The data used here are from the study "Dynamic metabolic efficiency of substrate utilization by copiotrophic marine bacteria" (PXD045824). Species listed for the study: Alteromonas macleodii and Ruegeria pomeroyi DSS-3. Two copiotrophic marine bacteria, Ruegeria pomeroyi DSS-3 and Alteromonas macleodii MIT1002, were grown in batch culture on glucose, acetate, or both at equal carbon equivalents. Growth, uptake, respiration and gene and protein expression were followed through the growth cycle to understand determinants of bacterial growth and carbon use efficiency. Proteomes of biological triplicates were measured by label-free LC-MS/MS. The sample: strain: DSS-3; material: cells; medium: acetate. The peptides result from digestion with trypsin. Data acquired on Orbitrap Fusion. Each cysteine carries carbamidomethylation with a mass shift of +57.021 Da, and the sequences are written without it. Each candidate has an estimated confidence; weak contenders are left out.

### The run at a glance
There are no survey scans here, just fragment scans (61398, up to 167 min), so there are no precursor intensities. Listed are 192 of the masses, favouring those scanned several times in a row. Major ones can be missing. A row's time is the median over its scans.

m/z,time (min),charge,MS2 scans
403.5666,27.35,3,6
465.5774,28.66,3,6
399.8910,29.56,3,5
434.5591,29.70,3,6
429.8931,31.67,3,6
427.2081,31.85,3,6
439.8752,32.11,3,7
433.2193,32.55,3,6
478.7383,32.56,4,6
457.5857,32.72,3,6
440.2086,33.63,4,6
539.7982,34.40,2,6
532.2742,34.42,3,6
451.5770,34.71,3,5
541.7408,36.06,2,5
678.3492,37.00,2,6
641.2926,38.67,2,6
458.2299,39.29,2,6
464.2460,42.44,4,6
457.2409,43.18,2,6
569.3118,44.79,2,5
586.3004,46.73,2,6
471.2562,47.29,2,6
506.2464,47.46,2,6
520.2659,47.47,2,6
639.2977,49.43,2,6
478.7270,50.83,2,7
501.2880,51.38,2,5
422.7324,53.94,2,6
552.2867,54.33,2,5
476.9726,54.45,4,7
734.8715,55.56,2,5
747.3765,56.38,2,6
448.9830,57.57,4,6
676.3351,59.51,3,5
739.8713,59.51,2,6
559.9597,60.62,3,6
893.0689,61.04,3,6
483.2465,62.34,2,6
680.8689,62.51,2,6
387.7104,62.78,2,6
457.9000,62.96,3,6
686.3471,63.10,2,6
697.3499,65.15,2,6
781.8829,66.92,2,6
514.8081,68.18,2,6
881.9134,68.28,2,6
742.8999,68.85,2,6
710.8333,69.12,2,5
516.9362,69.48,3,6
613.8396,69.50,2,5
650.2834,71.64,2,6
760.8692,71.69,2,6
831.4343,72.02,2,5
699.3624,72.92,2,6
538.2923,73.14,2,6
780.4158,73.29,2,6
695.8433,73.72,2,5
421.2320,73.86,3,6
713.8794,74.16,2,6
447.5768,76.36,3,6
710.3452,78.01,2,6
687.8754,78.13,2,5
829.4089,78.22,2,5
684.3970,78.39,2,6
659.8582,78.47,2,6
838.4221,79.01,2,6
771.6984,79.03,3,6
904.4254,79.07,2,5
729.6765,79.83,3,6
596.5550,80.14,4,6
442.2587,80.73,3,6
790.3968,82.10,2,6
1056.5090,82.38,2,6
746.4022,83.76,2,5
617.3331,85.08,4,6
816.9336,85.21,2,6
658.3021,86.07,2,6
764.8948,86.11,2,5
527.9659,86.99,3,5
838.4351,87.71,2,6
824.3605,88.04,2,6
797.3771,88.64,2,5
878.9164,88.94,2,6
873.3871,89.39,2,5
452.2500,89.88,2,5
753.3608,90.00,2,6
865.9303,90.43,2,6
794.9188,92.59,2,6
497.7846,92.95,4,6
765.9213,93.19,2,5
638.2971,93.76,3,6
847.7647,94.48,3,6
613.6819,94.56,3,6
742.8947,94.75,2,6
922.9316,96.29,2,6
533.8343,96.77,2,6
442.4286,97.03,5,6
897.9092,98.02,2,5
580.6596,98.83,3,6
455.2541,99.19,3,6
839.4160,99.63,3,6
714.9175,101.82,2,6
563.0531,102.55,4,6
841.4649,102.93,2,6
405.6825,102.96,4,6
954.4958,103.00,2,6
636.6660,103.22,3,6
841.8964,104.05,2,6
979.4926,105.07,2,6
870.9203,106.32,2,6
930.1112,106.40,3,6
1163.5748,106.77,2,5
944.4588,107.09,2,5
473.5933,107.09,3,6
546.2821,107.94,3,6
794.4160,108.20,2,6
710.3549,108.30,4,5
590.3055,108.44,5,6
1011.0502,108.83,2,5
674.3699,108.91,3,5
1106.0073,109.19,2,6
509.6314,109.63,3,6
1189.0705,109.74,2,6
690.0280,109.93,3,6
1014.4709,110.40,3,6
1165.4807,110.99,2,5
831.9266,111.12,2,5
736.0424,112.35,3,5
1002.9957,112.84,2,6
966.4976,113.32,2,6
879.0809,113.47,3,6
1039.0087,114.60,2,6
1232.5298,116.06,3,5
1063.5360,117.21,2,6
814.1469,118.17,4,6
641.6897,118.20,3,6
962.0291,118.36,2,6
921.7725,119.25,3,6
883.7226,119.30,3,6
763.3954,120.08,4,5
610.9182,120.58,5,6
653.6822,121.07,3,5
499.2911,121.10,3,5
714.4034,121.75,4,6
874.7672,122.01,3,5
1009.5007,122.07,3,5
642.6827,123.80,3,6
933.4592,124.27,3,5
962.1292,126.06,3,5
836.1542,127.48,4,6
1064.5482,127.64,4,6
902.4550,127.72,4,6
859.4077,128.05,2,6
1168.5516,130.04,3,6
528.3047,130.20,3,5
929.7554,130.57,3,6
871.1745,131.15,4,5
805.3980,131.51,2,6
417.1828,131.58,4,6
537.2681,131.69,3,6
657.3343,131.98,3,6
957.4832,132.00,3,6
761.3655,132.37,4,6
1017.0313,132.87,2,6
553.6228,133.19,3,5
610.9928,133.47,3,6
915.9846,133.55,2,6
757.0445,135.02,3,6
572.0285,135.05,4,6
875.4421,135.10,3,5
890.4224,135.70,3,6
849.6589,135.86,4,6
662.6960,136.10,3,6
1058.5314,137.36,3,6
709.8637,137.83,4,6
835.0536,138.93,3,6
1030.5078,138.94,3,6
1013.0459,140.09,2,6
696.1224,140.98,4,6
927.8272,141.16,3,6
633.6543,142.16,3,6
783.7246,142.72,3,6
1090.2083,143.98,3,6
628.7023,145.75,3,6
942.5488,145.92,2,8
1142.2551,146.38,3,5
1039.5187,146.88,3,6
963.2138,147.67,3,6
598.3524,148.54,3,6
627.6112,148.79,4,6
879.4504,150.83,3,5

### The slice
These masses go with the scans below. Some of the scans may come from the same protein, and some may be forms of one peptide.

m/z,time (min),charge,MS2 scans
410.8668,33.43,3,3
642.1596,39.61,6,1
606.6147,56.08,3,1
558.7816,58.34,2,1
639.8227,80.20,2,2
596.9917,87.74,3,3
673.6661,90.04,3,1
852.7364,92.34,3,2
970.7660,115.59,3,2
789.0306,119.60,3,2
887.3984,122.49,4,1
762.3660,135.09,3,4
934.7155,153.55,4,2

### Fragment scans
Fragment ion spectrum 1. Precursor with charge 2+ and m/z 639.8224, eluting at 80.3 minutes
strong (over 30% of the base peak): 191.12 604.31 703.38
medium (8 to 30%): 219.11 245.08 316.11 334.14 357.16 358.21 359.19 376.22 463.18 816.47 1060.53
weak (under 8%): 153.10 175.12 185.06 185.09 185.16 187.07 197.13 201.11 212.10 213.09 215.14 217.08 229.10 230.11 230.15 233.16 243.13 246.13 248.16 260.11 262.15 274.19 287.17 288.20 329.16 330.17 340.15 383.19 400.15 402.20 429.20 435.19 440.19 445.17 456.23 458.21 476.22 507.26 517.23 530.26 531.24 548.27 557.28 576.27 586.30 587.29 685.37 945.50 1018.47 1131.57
What each peak is: y2 +TK 248.16, y3 +Q 376.22, y4 +M 507.26, y5 +P 604.31, y6 +V 703.38, y7 +I 816.47, y8 +E 945.50, y9 +D 1060.53, y10 +A 1131.57, b2 +FA 219.11, b3 +D 334.14, b4 +E 463.18, b5 +I 576.27, y2-H2O 230.15, y3-H2O 358.21, y3-NH3 359.19, y5-H2O 586.30, y5-NH3 587.29, y6-H2O 685.37, b4-H2O 445.17, a2 191.12, a4 435.19, a5 548.27, int AD 187.07, int VP 197.13, int PM-CO 201.11, int QT-H2O 212.10, int EI-CO 215.14, int DE-CO 217.08, int PM 229.10, int QT 230.11, int EI 243.13, int DE 245.08, int MQ 260.11, int ADE 316.11, int PMQ 357.16, int ADEI 429.20, int VPMQ 456.23, int PMQT 458.21
Peptide: FADEIVPMQTK (very strong, 99%)
From: acetyl-CoA C-acyltransferase (SPO0773, Q5LVC9)

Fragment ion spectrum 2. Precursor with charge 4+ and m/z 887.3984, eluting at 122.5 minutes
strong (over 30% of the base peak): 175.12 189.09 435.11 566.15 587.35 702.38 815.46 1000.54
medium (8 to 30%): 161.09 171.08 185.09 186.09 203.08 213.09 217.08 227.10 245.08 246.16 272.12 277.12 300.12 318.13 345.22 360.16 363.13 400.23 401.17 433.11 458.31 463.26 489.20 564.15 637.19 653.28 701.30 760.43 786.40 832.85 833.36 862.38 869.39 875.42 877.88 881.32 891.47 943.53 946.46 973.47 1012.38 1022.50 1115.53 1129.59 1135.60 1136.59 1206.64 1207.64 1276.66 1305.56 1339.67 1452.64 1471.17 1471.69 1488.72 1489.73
What each peak is: y1 +R 175.12, y2 +A 246.16, y3 +V 345.22, y4 +I 458.31, y5 +E 587.35, y6 +D 702.38, y7 +L 815.46, y8 +Q 943.53, y9 +G 1000.54, y10 +E 1129.59, y11 +F 1276.66, b2 +ST 189.09, b8 833.36, y8-H2O^2+ 463.26, b2-H2O 171.08, b3-H2O 272.12, a2 161.09, int PD-CO 185.09, int GQ 186.09, int PD 213.09, int TD 217.08, int PE 227.10, int DE 245.08, int FE 277.12, int TTD-H2O 300.12, int TTD 318.13, int DFP 360.16, int PDFE 489.20
Peptide: STTDTTPEITDSHCHLDFPDFEGQLDEIVAR (strong, 90%)
From: Hydrolase, TatD family (SPO2742, Q5LPV7)

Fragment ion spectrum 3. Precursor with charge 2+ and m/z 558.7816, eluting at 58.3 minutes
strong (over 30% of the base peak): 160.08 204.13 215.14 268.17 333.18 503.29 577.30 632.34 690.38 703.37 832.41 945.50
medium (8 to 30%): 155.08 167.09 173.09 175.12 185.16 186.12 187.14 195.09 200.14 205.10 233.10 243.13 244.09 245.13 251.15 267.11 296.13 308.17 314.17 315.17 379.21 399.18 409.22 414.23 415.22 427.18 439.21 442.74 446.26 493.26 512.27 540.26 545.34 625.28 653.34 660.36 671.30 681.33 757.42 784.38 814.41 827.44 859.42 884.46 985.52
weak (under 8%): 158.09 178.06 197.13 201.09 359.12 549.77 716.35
What each peak is: y2 +GK 204.13, y4 +LE 446.26, y5 +M 577.30, y6 +L 690.38, y7 +H 827.44, y7^2+ 414.23, y8 +G 884.46, y8^2+ 442.74, y9 +T 985.52, y9^2+ 493.26, b2 +MT 233.10, b4 +GH 427.18, b5 +L 540.26, b6 +M 671.30, b7 +L 784.38, y2-H2O 186.12, y3-H2O 315.17, a2 205.10, a4 399.18, a5 512.27, p-H2O^2+ 549.77, int TGH 296.13, int GHL 308.17, int TGHL 409.22, int GHLM 439.21
Peptide: MTGHLMLEGK (very strong, 99%)
From: acetyl-CoA C-acyltransferase (SPO0773, Q5LVC9)
Apparently also in the isolation window: ATLEAEGIGTR (2+, m/z 559.29): b2 173.09, y1 175.12, b4 415.22, y5 503.29, y6 632.34, y7 703.37, y8 832.41, y9 945.50

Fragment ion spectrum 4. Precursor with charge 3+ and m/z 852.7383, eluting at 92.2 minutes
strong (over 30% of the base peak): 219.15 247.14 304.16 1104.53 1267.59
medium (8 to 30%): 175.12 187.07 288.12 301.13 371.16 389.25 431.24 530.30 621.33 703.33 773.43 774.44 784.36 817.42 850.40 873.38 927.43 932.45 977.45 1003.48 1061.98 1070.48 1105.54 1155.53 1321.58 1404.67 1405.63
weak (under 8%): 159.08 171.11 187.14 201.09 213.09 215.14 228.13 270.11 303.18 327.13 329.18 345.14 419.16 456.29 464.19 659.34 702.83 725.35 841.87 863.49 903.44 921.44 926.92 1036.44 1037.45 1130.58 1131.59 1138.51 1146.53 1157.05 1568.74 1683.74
What each peak is: y1 +R 175.12, y2 +Q 303.18, y3 +Q 431.24, y4 +V 530.30, y5 +E 659.34, y7 +SA 817.42, y8 +D 932.45, y9 +A 1003.48, y10 +T 1104.53, y11 +Y 1267.59, y12^2+ +H 702.83, y13^2+ +Y 784.36, y14^2+ +D 841.87, y16^2+ +GL 926.92, y17^2+ +T 977.45, y19^2+ +GE 1070.48, y21^2+ +GI 1155.53, b2 +FV 247.14, b3 +G 304.16, y21-H2O^2+ 1146.53, a2 219.15, int TG 159.08, int GI 171.11, int GE 187.07, int AE 201.09, int VQ 228.13, int GET-H2O 270.11, int GET 288.12, int YH 301.13, int GETG 345.14, int YHY 464.19
Peptide: FVGIGETGLDYHYTADSAEVQQR (very strong, 99%)
From: Hydrolase, TatD family (SPO2742, Q5LPV7)

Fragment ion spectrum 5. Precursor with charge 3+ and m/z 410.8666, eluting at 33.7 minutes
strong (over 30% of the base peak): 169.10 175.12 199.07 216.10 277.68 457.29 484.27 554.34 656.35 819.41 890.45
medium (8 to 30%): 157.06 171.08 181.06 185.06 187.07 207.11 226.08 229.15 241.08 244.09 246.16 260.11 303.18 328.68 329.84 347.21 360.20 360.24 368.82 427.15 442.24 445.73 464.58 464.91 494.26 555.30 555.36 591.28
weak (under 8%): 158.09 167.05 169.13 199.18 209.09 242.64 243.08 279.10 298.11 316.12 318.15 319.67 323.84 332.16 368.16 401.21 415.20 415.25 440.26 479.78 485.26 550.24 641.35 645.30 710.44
What each peak is: y1 +R 175.12, y2 +A 246.16, y3 +T 347.21, y4 +H 484.27, y4^2+ 242.64, y5 +A 555.30, y6 +T 656.35, y6^2+ 328.68, y7 +Y 819.41, y8 +A 890.45, y8^2+ 445.73, y9^2+ +P 494.26, y9^3+ 329.84, b2 +NE 244.09, y1-NH3 158.09, y6-H2O^2+ 319.67, y7-H2O^2+ 401.21, y9-H2O^2+ 485.26, b2-H2O 226.08, a2 216.10, int PAY 332.16
Peptide: NEPAYTAHTAR (very strong, 99%)
From: Hydrolase, TatD family (SPO2742, Q5LPV7)
Apparently also in the isolation window: MQEEGVPPGKR (3+, m/z 409.88): b2 260.11, y3 360.24, y4 457.29, y5 554.34, y7 710.44

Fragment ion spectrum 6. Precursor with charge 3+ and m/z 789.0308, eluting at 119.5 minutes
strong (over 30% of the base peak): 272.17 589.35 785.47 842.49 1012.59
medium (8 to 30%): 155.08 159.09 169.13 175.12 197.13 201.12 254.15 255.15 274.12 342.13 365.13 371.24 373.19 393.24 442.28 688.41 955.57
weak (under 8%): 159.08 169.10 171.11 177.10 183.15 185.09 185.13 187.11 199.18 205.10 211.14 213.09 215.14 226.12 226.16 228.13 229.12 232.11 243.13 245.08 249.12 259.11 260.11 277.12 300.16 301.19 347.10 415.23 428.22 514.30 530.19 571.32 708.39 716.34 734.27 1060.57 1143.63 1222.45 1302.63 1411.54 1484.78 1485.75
What each peak is: y1 +R 175.12, y2 +P 272.17, y3 +V 371.24, y4 +A 442.28, y5 +F 589.35, y6 +V 688.41, y7 +P 785.47, y7^2+ 393.24, y8 +G 842.49, y9 +I 955.57, y10 +G 1012.59, y11 +M 1143.63, y14 +PDE 1484.78, b2 +GF 205.10, b3 +C 365.13, b11 1222.45, y2-NH3 255.15, b7-H2O 734.27, a2 177.10, int GP 155.08, int PV-CO 169.13, int VA 171.11, int PD-CO 185.09, int PV 197.13, int PD 213.09, int VAG 228.13, int CV-CO 232.11, int DE 245.08, int GPV 254.15, int CV 260.11, int EPD 342.13, int GCE 347.10, int PVFA 415.23, int PVFAV 514.30
Peptide: GFCVAGCEPDEMGIGPVFAVPR (very strong, 99%)
From: acetyl-CoA C-acyltransferase (SPO0773, Q5LVC9)

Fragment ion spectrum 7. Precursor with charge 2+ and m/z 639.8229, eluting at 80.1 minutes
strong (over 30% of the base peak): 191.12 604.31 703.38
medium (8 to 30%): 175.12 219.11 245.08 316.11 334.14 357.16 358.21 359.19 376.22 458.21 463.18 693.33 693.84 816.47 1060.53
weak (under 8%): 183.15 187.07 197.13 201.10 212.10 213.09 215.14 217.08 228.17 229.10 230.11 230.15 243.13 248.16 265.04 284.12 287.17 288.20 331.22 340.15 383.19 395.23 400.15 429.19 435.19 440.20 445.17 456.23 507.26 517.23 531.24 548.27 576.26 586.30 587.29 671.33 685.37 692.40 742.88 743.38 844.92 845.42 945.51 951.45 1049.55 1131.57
Same precursor as scan 1 and at about the same time. Recurring here: scan 1's y3, y4, y5, y6, y7, y8, y9 and y10.
What each peak is: y2 +TK 248.16, y3 +Q 376.22, y4 +M 507.26, y5 +P 604.31, y6 +V 703.38, y7 +I 816.47, y8 +E 945.51, y9 +D 1060.53, y10 +A 1131.57, b2 +FA 219.11, b3 +D 334.14, b4 +E 463.18, b5 +I 576.26, y2-H2O 230.15, y3-H2O 358.21, y3-NH3 359.19, y5-H2O 586.30, y5-NH3 587.29, y6-H2O 685.37, b2-H2O 201.10, b4-H2O 445.17, a2 191.12, a4 435.19, a5 548.27, int AD 187.07, int VP 197.13, int QT-H2O 212.10, int EI-CO 215.14, int DE-CO 217.08, int PM 229.10, int QT 230.11, int EI 243.13, int DE 245.08, int ADE 316.11, int PMQ 357.16, int ADEI 429.19, int VPMQ 456.23, int PMQT 458.21
Peptide: FADEIVPMQTK (very strong, 99%)
From: acetyl-CoA C-acyltransferase (SPO0773, Q5LVC9)

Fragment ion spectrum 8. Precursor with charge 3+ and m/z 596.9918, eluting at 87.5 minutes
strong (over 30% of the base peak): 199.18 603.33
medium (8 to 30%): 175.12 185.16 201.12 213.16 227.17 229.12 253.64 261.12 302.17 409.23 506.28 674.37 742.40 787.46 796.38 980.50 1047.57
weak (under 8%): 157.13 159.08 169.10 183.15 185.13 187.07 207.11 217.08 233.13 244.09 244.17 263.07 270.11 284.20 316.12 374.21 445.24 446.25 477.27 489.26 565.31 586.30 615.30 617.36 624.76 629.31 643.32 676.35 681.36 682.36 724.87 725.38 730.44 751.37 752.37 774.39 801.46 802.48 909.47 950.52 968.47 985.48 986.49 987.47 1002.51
What each peak is: y1 +R 175.12, y3 +PH 409.23, y4 +P 506.28, y4^2+ 253.64, y5 +P 603.33, y5^2+ 302.17, y6 +A 674.37, y7 +L 787.46, y8 +Y 950.52, y9 +P 1047.57, b2 +LL 227.17, b7 742.40, b9 +PY 1002.51, y4-NH3 489.26, y5-NH3 586.30, a2 199.18, int LA-CO 157.13, int DA-CO 159.08, int AP 169.10, int LA 185.13, int LV-CO 185.16, int DA 187.07, int VE-CO 201.12, int LV 213.16, int TD 217.08, int VE 229.12, int PY-CO 233.13, int PY 261.12, int PYL 374.21, int APYL 445.24
Peptide: LLVETDAPYLAPPPHR (weak, 50%) / ILVETDAPYLAPPPHR (weak, 50%)
I/L variants: identical fragment masses.
From: Hydrolase, TatD family (SPO2742, Q5LPV7)

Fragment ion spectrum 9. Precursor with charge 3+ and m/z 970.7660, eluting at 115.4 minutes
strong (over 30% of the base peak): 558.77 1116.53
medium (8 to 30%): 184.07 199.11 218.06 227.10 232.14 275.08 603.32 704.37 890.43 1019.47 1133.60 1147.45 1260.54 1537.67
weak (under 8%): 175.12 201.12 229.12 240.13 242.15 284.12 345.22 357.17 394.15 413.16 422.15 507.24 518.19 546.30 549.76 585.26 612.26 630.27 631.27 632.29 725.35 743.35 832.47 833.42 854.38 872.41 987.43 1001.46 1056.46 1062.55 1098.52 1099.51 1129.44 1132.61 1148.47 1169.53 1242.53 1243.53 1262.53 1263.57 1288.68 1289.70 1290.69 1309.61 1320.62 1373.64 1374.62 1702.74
What each peak is: y1 +R 175.12, y2 +G 232.14, y3 +I 345.22, y5 +SN 546.30, y6 +G 603.32, y7 +T 704.37, y8 +E 833.42, y9 +G 890.43, y10 +E 1019.47, y11 +P 1116.53, y11^2+ 558.77, y13 +GF 1320.62, y15 +GC 1537.67, b3 +AGL 242.15, b4 +D 357.17, b7 +GSE 630.27, b8 +I 743.35, b10 +ED 987.43, b11 +C 1147.45, b12 +I 1260.54, b13 +I 1373.64, y10-H2O 1001.46, y11-H2O 1098.52, y11-H2O^2+ 549.76, b7-H2O 612.26, b8-H2O 725.35, b9-H2O 854.38, b11-H2O 1129.44, b12-H2O 1242.53, int PE-CO 199.11, int LD-CO 201.12, int GC 218.06, int PE 227.10, int LD 229.12, int GCG 275.08, int PEG 284.12, int GCGF 422.15, int IEDC 518.19, b12-H2O isotope 1243.53
Peptide: AGLDGSEIEDCIIGCGFPEGETGSNIGR (very strong, 99%)
From: acetyl-CoA C-acyltransferase (SPO0773, Q5LVC9)

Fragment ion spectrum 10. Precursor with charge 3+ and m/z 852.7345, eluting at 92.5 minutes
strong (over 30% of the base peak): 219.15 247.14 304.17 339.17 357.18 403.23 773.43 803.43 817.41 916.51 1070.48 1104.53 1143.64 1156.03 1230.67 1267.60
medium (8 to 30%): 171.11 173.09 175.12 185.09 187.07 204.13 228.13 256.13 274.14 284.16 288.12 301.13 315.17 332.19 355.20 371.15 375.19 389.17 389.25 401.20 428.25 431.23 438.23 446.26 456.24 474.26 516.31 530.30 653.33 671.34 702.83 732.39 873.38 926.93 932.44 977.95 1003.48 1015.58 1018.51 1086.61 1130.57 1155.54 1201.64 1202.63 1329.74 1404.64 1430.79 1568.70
Same precursor as scan 4 and at about the same time. The peaks in common include that scan's y8, y9, y10, y11, y12^2+, y16^2+, y19^2+ and y21^2+.
What each peak is: y1 +R 175.12, y3 +QQ 431.23, y4 +V 530.30, y7 +SAE 817.41, y8 +D 932.44, y9 +A 1003.48, y10 +T 1104.53, y11 +Y 1267.60, y12 +H 1404.64, y12^2+ 702.83, y16^2+ 926.93, y19^2+ +GET 1070.48, y21^2+ +GI 1155.54, b2 +FV 247.14, b3 +G 304.17, y6-NH3^2+ 357.18, a2 219.15, int GIG 228.13, int GET 288.12, int IGET 401.20, y21^2+ isotope 1156.03
Peptide: FVGIGETGLDYHYTADSAEVQQR (very strong, 99%)
From: Hydrolase, TatD family (SPO2742, Q5LPV7)

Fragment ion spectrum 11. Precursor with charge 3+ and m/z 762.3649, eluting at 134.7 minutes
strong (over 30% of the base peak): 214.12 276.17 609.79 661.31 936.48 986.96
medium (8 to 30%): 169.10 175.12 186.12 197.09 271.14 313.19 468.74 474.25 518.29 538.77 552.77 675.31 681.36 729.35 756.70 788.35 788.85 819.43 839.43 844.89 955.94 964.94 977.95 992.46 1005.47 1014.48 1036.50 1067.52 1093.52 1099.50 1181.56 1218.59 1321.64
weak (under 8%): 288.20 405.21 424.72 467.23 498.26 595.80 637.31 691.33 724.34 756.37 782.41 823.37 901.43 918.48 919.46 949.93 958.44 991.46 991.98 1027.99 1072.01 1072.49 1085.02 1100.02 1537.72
What each peak is: y1 +R 175.12, y13^2+ 756.37, y19^2+ 1036.50, y19^3+ 691.33, y20^2+ +N 1093.52, y20^3+ 729.35, b2 +VN 214.12, b3 +G 271.14, y7-H2O^2+ 424.72, y19-NH3^2+ 1027.99, y20-NH3^2+ 1085.02, b2-NH3 197.09, a2 186.12, p-NH3^3+ 756.70
Peptide: VNGLGEGM[Oxidation]VFTSPNEAEKAYR (weak, 50%)
From: DNA-directed RNA polymerase subunit beta' (rpoC, A0A1E7D813, Alteromonas macleodii), if the peptide is right

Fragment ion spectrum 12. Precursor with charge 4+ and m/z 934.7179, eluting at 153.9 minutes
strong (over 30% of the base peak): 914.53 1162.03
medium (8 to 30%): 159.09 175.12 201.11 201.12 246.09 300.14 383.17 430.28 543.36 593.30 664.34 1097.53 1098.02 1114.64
What each peak is: y1 +R 175.12, y4 +ALA 430.28, y5 +L 543.36, y8 +EEL 914.53, y10 +TV 1114.64, b6 593.30, b7 +A 664.34, b22^2+ 1097.53, b23^2+ +E 1162.03, int TV 201.12, int PMA 300.14
Peptide: AIAEAHAPVFYAAGTHPMSAAEEPMATVEELLALAR (strong, 90%)
From: Hydrolase, TatD family (SPO2742, Q5LPV7)

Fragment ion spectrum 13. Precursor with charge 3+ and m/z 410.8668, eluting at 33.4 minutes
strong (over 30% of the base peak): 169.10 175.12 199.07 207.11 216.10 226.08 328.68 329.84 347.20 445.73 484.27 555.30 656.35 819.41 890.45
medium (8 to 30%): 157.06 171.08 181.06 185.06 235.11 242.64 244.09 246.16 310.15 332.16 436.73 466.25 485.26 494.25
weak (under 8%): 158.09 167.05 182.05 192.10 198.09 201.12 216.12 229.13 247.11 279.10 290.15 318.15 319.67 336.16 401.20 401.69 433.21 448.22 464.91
The same precursor as scan 5 and at about the same time. Recurring here: scan 5's y5, y6, y6^2+, y7, y8, y8^2+, y9^2+ and y9^3+.
What each peak is: y1 +R 175.12, y2 +A 246.16, y3 +T 347.20, y4 +H 484.27, y4^2+ 242.64, y5 +A 555.30, y6 +T 656.35, y6^2+ 328.68, y7 +Y 819.41, y8 +A 890.45, y8^2+ 445.73, y9^2+ +P 494.25, y9^3+ 329.84, b2 +NE 244.09, y1-NH3 158.09, y2-NH3 229.13, y4-H2O 466.25, y6-H2O^2+ 319.67, y7-H2O^2+ 401.20, y7-NH3^2+ 401.69, y8-H2O^2+ 436.73, b2-H2O 226.08, a2 216.10, int PA 169.10, int AY-CO 207.11, int AY 235.11, int TAH 310.15, int PAY 332.16, int PAYT 433.21
Peptide: NEPAYTAHTAR (very strong, 99%)
From: Hydrolase, TatD family (SPO2742, Q5LPV7)

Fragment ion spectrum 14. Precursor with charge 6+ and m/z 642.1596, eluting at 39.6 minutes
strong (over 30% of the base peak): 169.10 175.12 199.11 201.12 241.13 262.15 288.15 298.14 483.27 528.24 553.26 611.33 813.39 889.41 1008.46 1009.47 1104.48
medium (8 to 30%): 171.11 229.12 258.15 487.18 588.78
What each peak is: no ion series assigned
Peptide: not identified

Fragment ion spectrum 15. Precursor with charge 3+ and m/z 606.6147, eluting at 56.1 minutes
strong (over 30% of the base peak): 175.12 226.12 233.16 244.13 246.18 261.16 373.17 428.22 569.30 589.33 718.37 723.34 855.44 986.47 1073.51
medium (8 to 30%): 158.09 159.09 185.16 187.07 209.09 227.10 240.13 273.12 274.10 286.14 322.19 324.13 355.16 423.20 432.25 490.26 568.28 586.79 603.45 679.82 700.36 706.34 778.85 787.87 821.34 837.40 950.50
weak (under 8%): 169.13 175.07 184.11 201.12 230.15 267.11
What each peak is: y1 +R 175.12, y4 +TVD 490.26, y5 +V 589.33, y6 +E 718.37, y7 +H 855.44, y7^2+ 428.22, y8 +M 986.47, y9 +S 1073.51, y10^2+ +V 586.79, y12^2+ +GE 679.82, y13^2+ +S 723.34, y15^3+ +KE 568.28, b2 +DK 244.13, b3 +E 373.17, y1-NH3 158.09, y2-NH3 273.12, y6-H2O 700.36, y14-H2O^2+ 778.85, b2-H2O 226.12, b2-NH3 227.10, b3-H2O 355.16, int GE 187.07, int VT 201.12, int HE 267.11, int ESG 274.10, int GEV 286.14
Peptide: DKESGEVSMHEVTVDR (very strong, 99%)
From: acetyl-CoA C-acyltransferase (SPO0773, Q5LVC9)

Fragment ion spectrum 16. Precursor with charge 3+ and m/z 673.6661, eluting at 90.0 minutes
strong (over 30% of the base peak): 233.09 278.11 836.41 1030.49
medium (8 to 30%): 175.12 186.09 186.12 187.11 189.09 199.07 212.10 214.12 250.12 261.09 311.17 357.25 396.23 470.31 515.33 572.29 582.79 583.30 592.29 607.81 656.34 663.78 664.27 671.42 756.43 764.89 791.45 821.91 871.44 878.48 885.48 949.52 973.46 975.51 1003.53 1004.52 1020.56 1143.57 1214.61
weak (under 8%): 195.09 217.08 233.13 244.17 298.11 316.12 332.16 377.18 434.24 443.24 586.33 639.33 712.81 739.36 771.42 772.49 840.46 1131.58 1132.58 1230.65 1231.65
What each peak is: y1 +R 175.12, y6 592.29, y7 +F 739.36, y8 +P 836.41, y9 +H 973.46, y10 +G 1030.49, y11 +I 1143.57, y11^2+ 572.29, y12 +A 1214.61, y12^2+ 607.81, y16^2+ 764.89, y17^2+ +N 821.91, y18^2+ +V 871.44, b2 +YN 278.11, b3 +V 377.18, b2-NH3 261.09, b12-H2O^2+ 583.30, a2 250.12, int NV-CO 186.12, int GH 195.09, int NV 214.12
Peptide: YNVNGGSIAIGHPFGMTGAR (very strong, 99%)
From: acetyl-CoA C-acyltransferase (SPO0773, Q5LVC9)
Apparently also in the isolation window: DTDGSPNVVQYALSTSHPK (3+, m/z 672.66): b2 217.08, y2 244.17, y6 656.34, y8 840.46, y10 1131.58, y11 1230.65

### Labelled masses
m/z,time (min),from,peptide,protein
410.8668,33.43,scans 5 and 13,NEPAYTAHTAR,"Hydrolase, TatD family (Q5LPV7)"
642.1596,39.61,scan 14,unassigned,-
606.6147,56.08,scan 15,DKESGEVSMHEVTVDR,acetyl-CoA C-acyltransferase (Q5LVC9)
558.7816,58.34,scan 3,MTGHLMLEGK,acetyl-CoA C-acyltransferase (Q5LVC9)
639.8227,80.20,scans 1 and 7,FADEIVPMQTK,acetyl-CoA C-acyltransferase (Q5LVC9)
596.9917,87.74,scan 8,LLVETDAPYLAPPPHR (I or L uncertain),"Hydrolase, TatD family (Q5LPV7)"
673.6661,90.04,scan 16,YNVNGGSIAIGHPFGMTGAR,acetyl-CoA C-acyltransferase (Q5LVC9)
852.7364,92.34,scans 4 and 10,FVGIGETGLDYHYTADSAEVQQR,"Hydrolase, TatD family (Q5LPV7)"
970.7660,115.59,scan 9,AGLDGSEIEDCIIGCGFPEGETGSNIGR,acetyl-CoA C-acyltransferase (Q5LVC9)
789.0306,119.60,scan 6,GFCVAGCEPDEMGIGPVFAVPR,acetyl-CoA C-acyltransferase (Q5LVC9)
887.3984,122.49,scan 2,STTDTTPEITDSHCHLDFPDFEGQLDEIVAR,"Hydrolase, TatD family (Q5LPV7)"
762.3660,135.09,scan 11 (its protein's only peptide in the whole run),VNGLGEGM[Oxidation]VFTSPNEAEKAYR (only a guess),"rpoC, if the peptide is right (rests on one peptide)"
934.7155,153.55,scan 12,AIAEAHAPVFYAAGTHPMSAAEEPMATVEELLALAR,"Hydrolase, TatD family (Q5LPV7)"

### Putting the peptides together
- Scans 1, 3, 6, 7, 9, 15 and 16: 6 peptides of acetyl-CoA C-acyltransferase (SPO0773, Q5LVC9). These scans cover residues 42-69, 184-194, 199-214, 276-297 and 336-365 of its 391 residues.
- Scans 2, 4, 5, 8, 10, 12 and 13: 5 peptides of Hydrolase, TatD family (SPO2742, Q5LPV7). These scans cover residues 2-32, 56-91, 95-117, 207-222 and 226-236 of its 271 residues.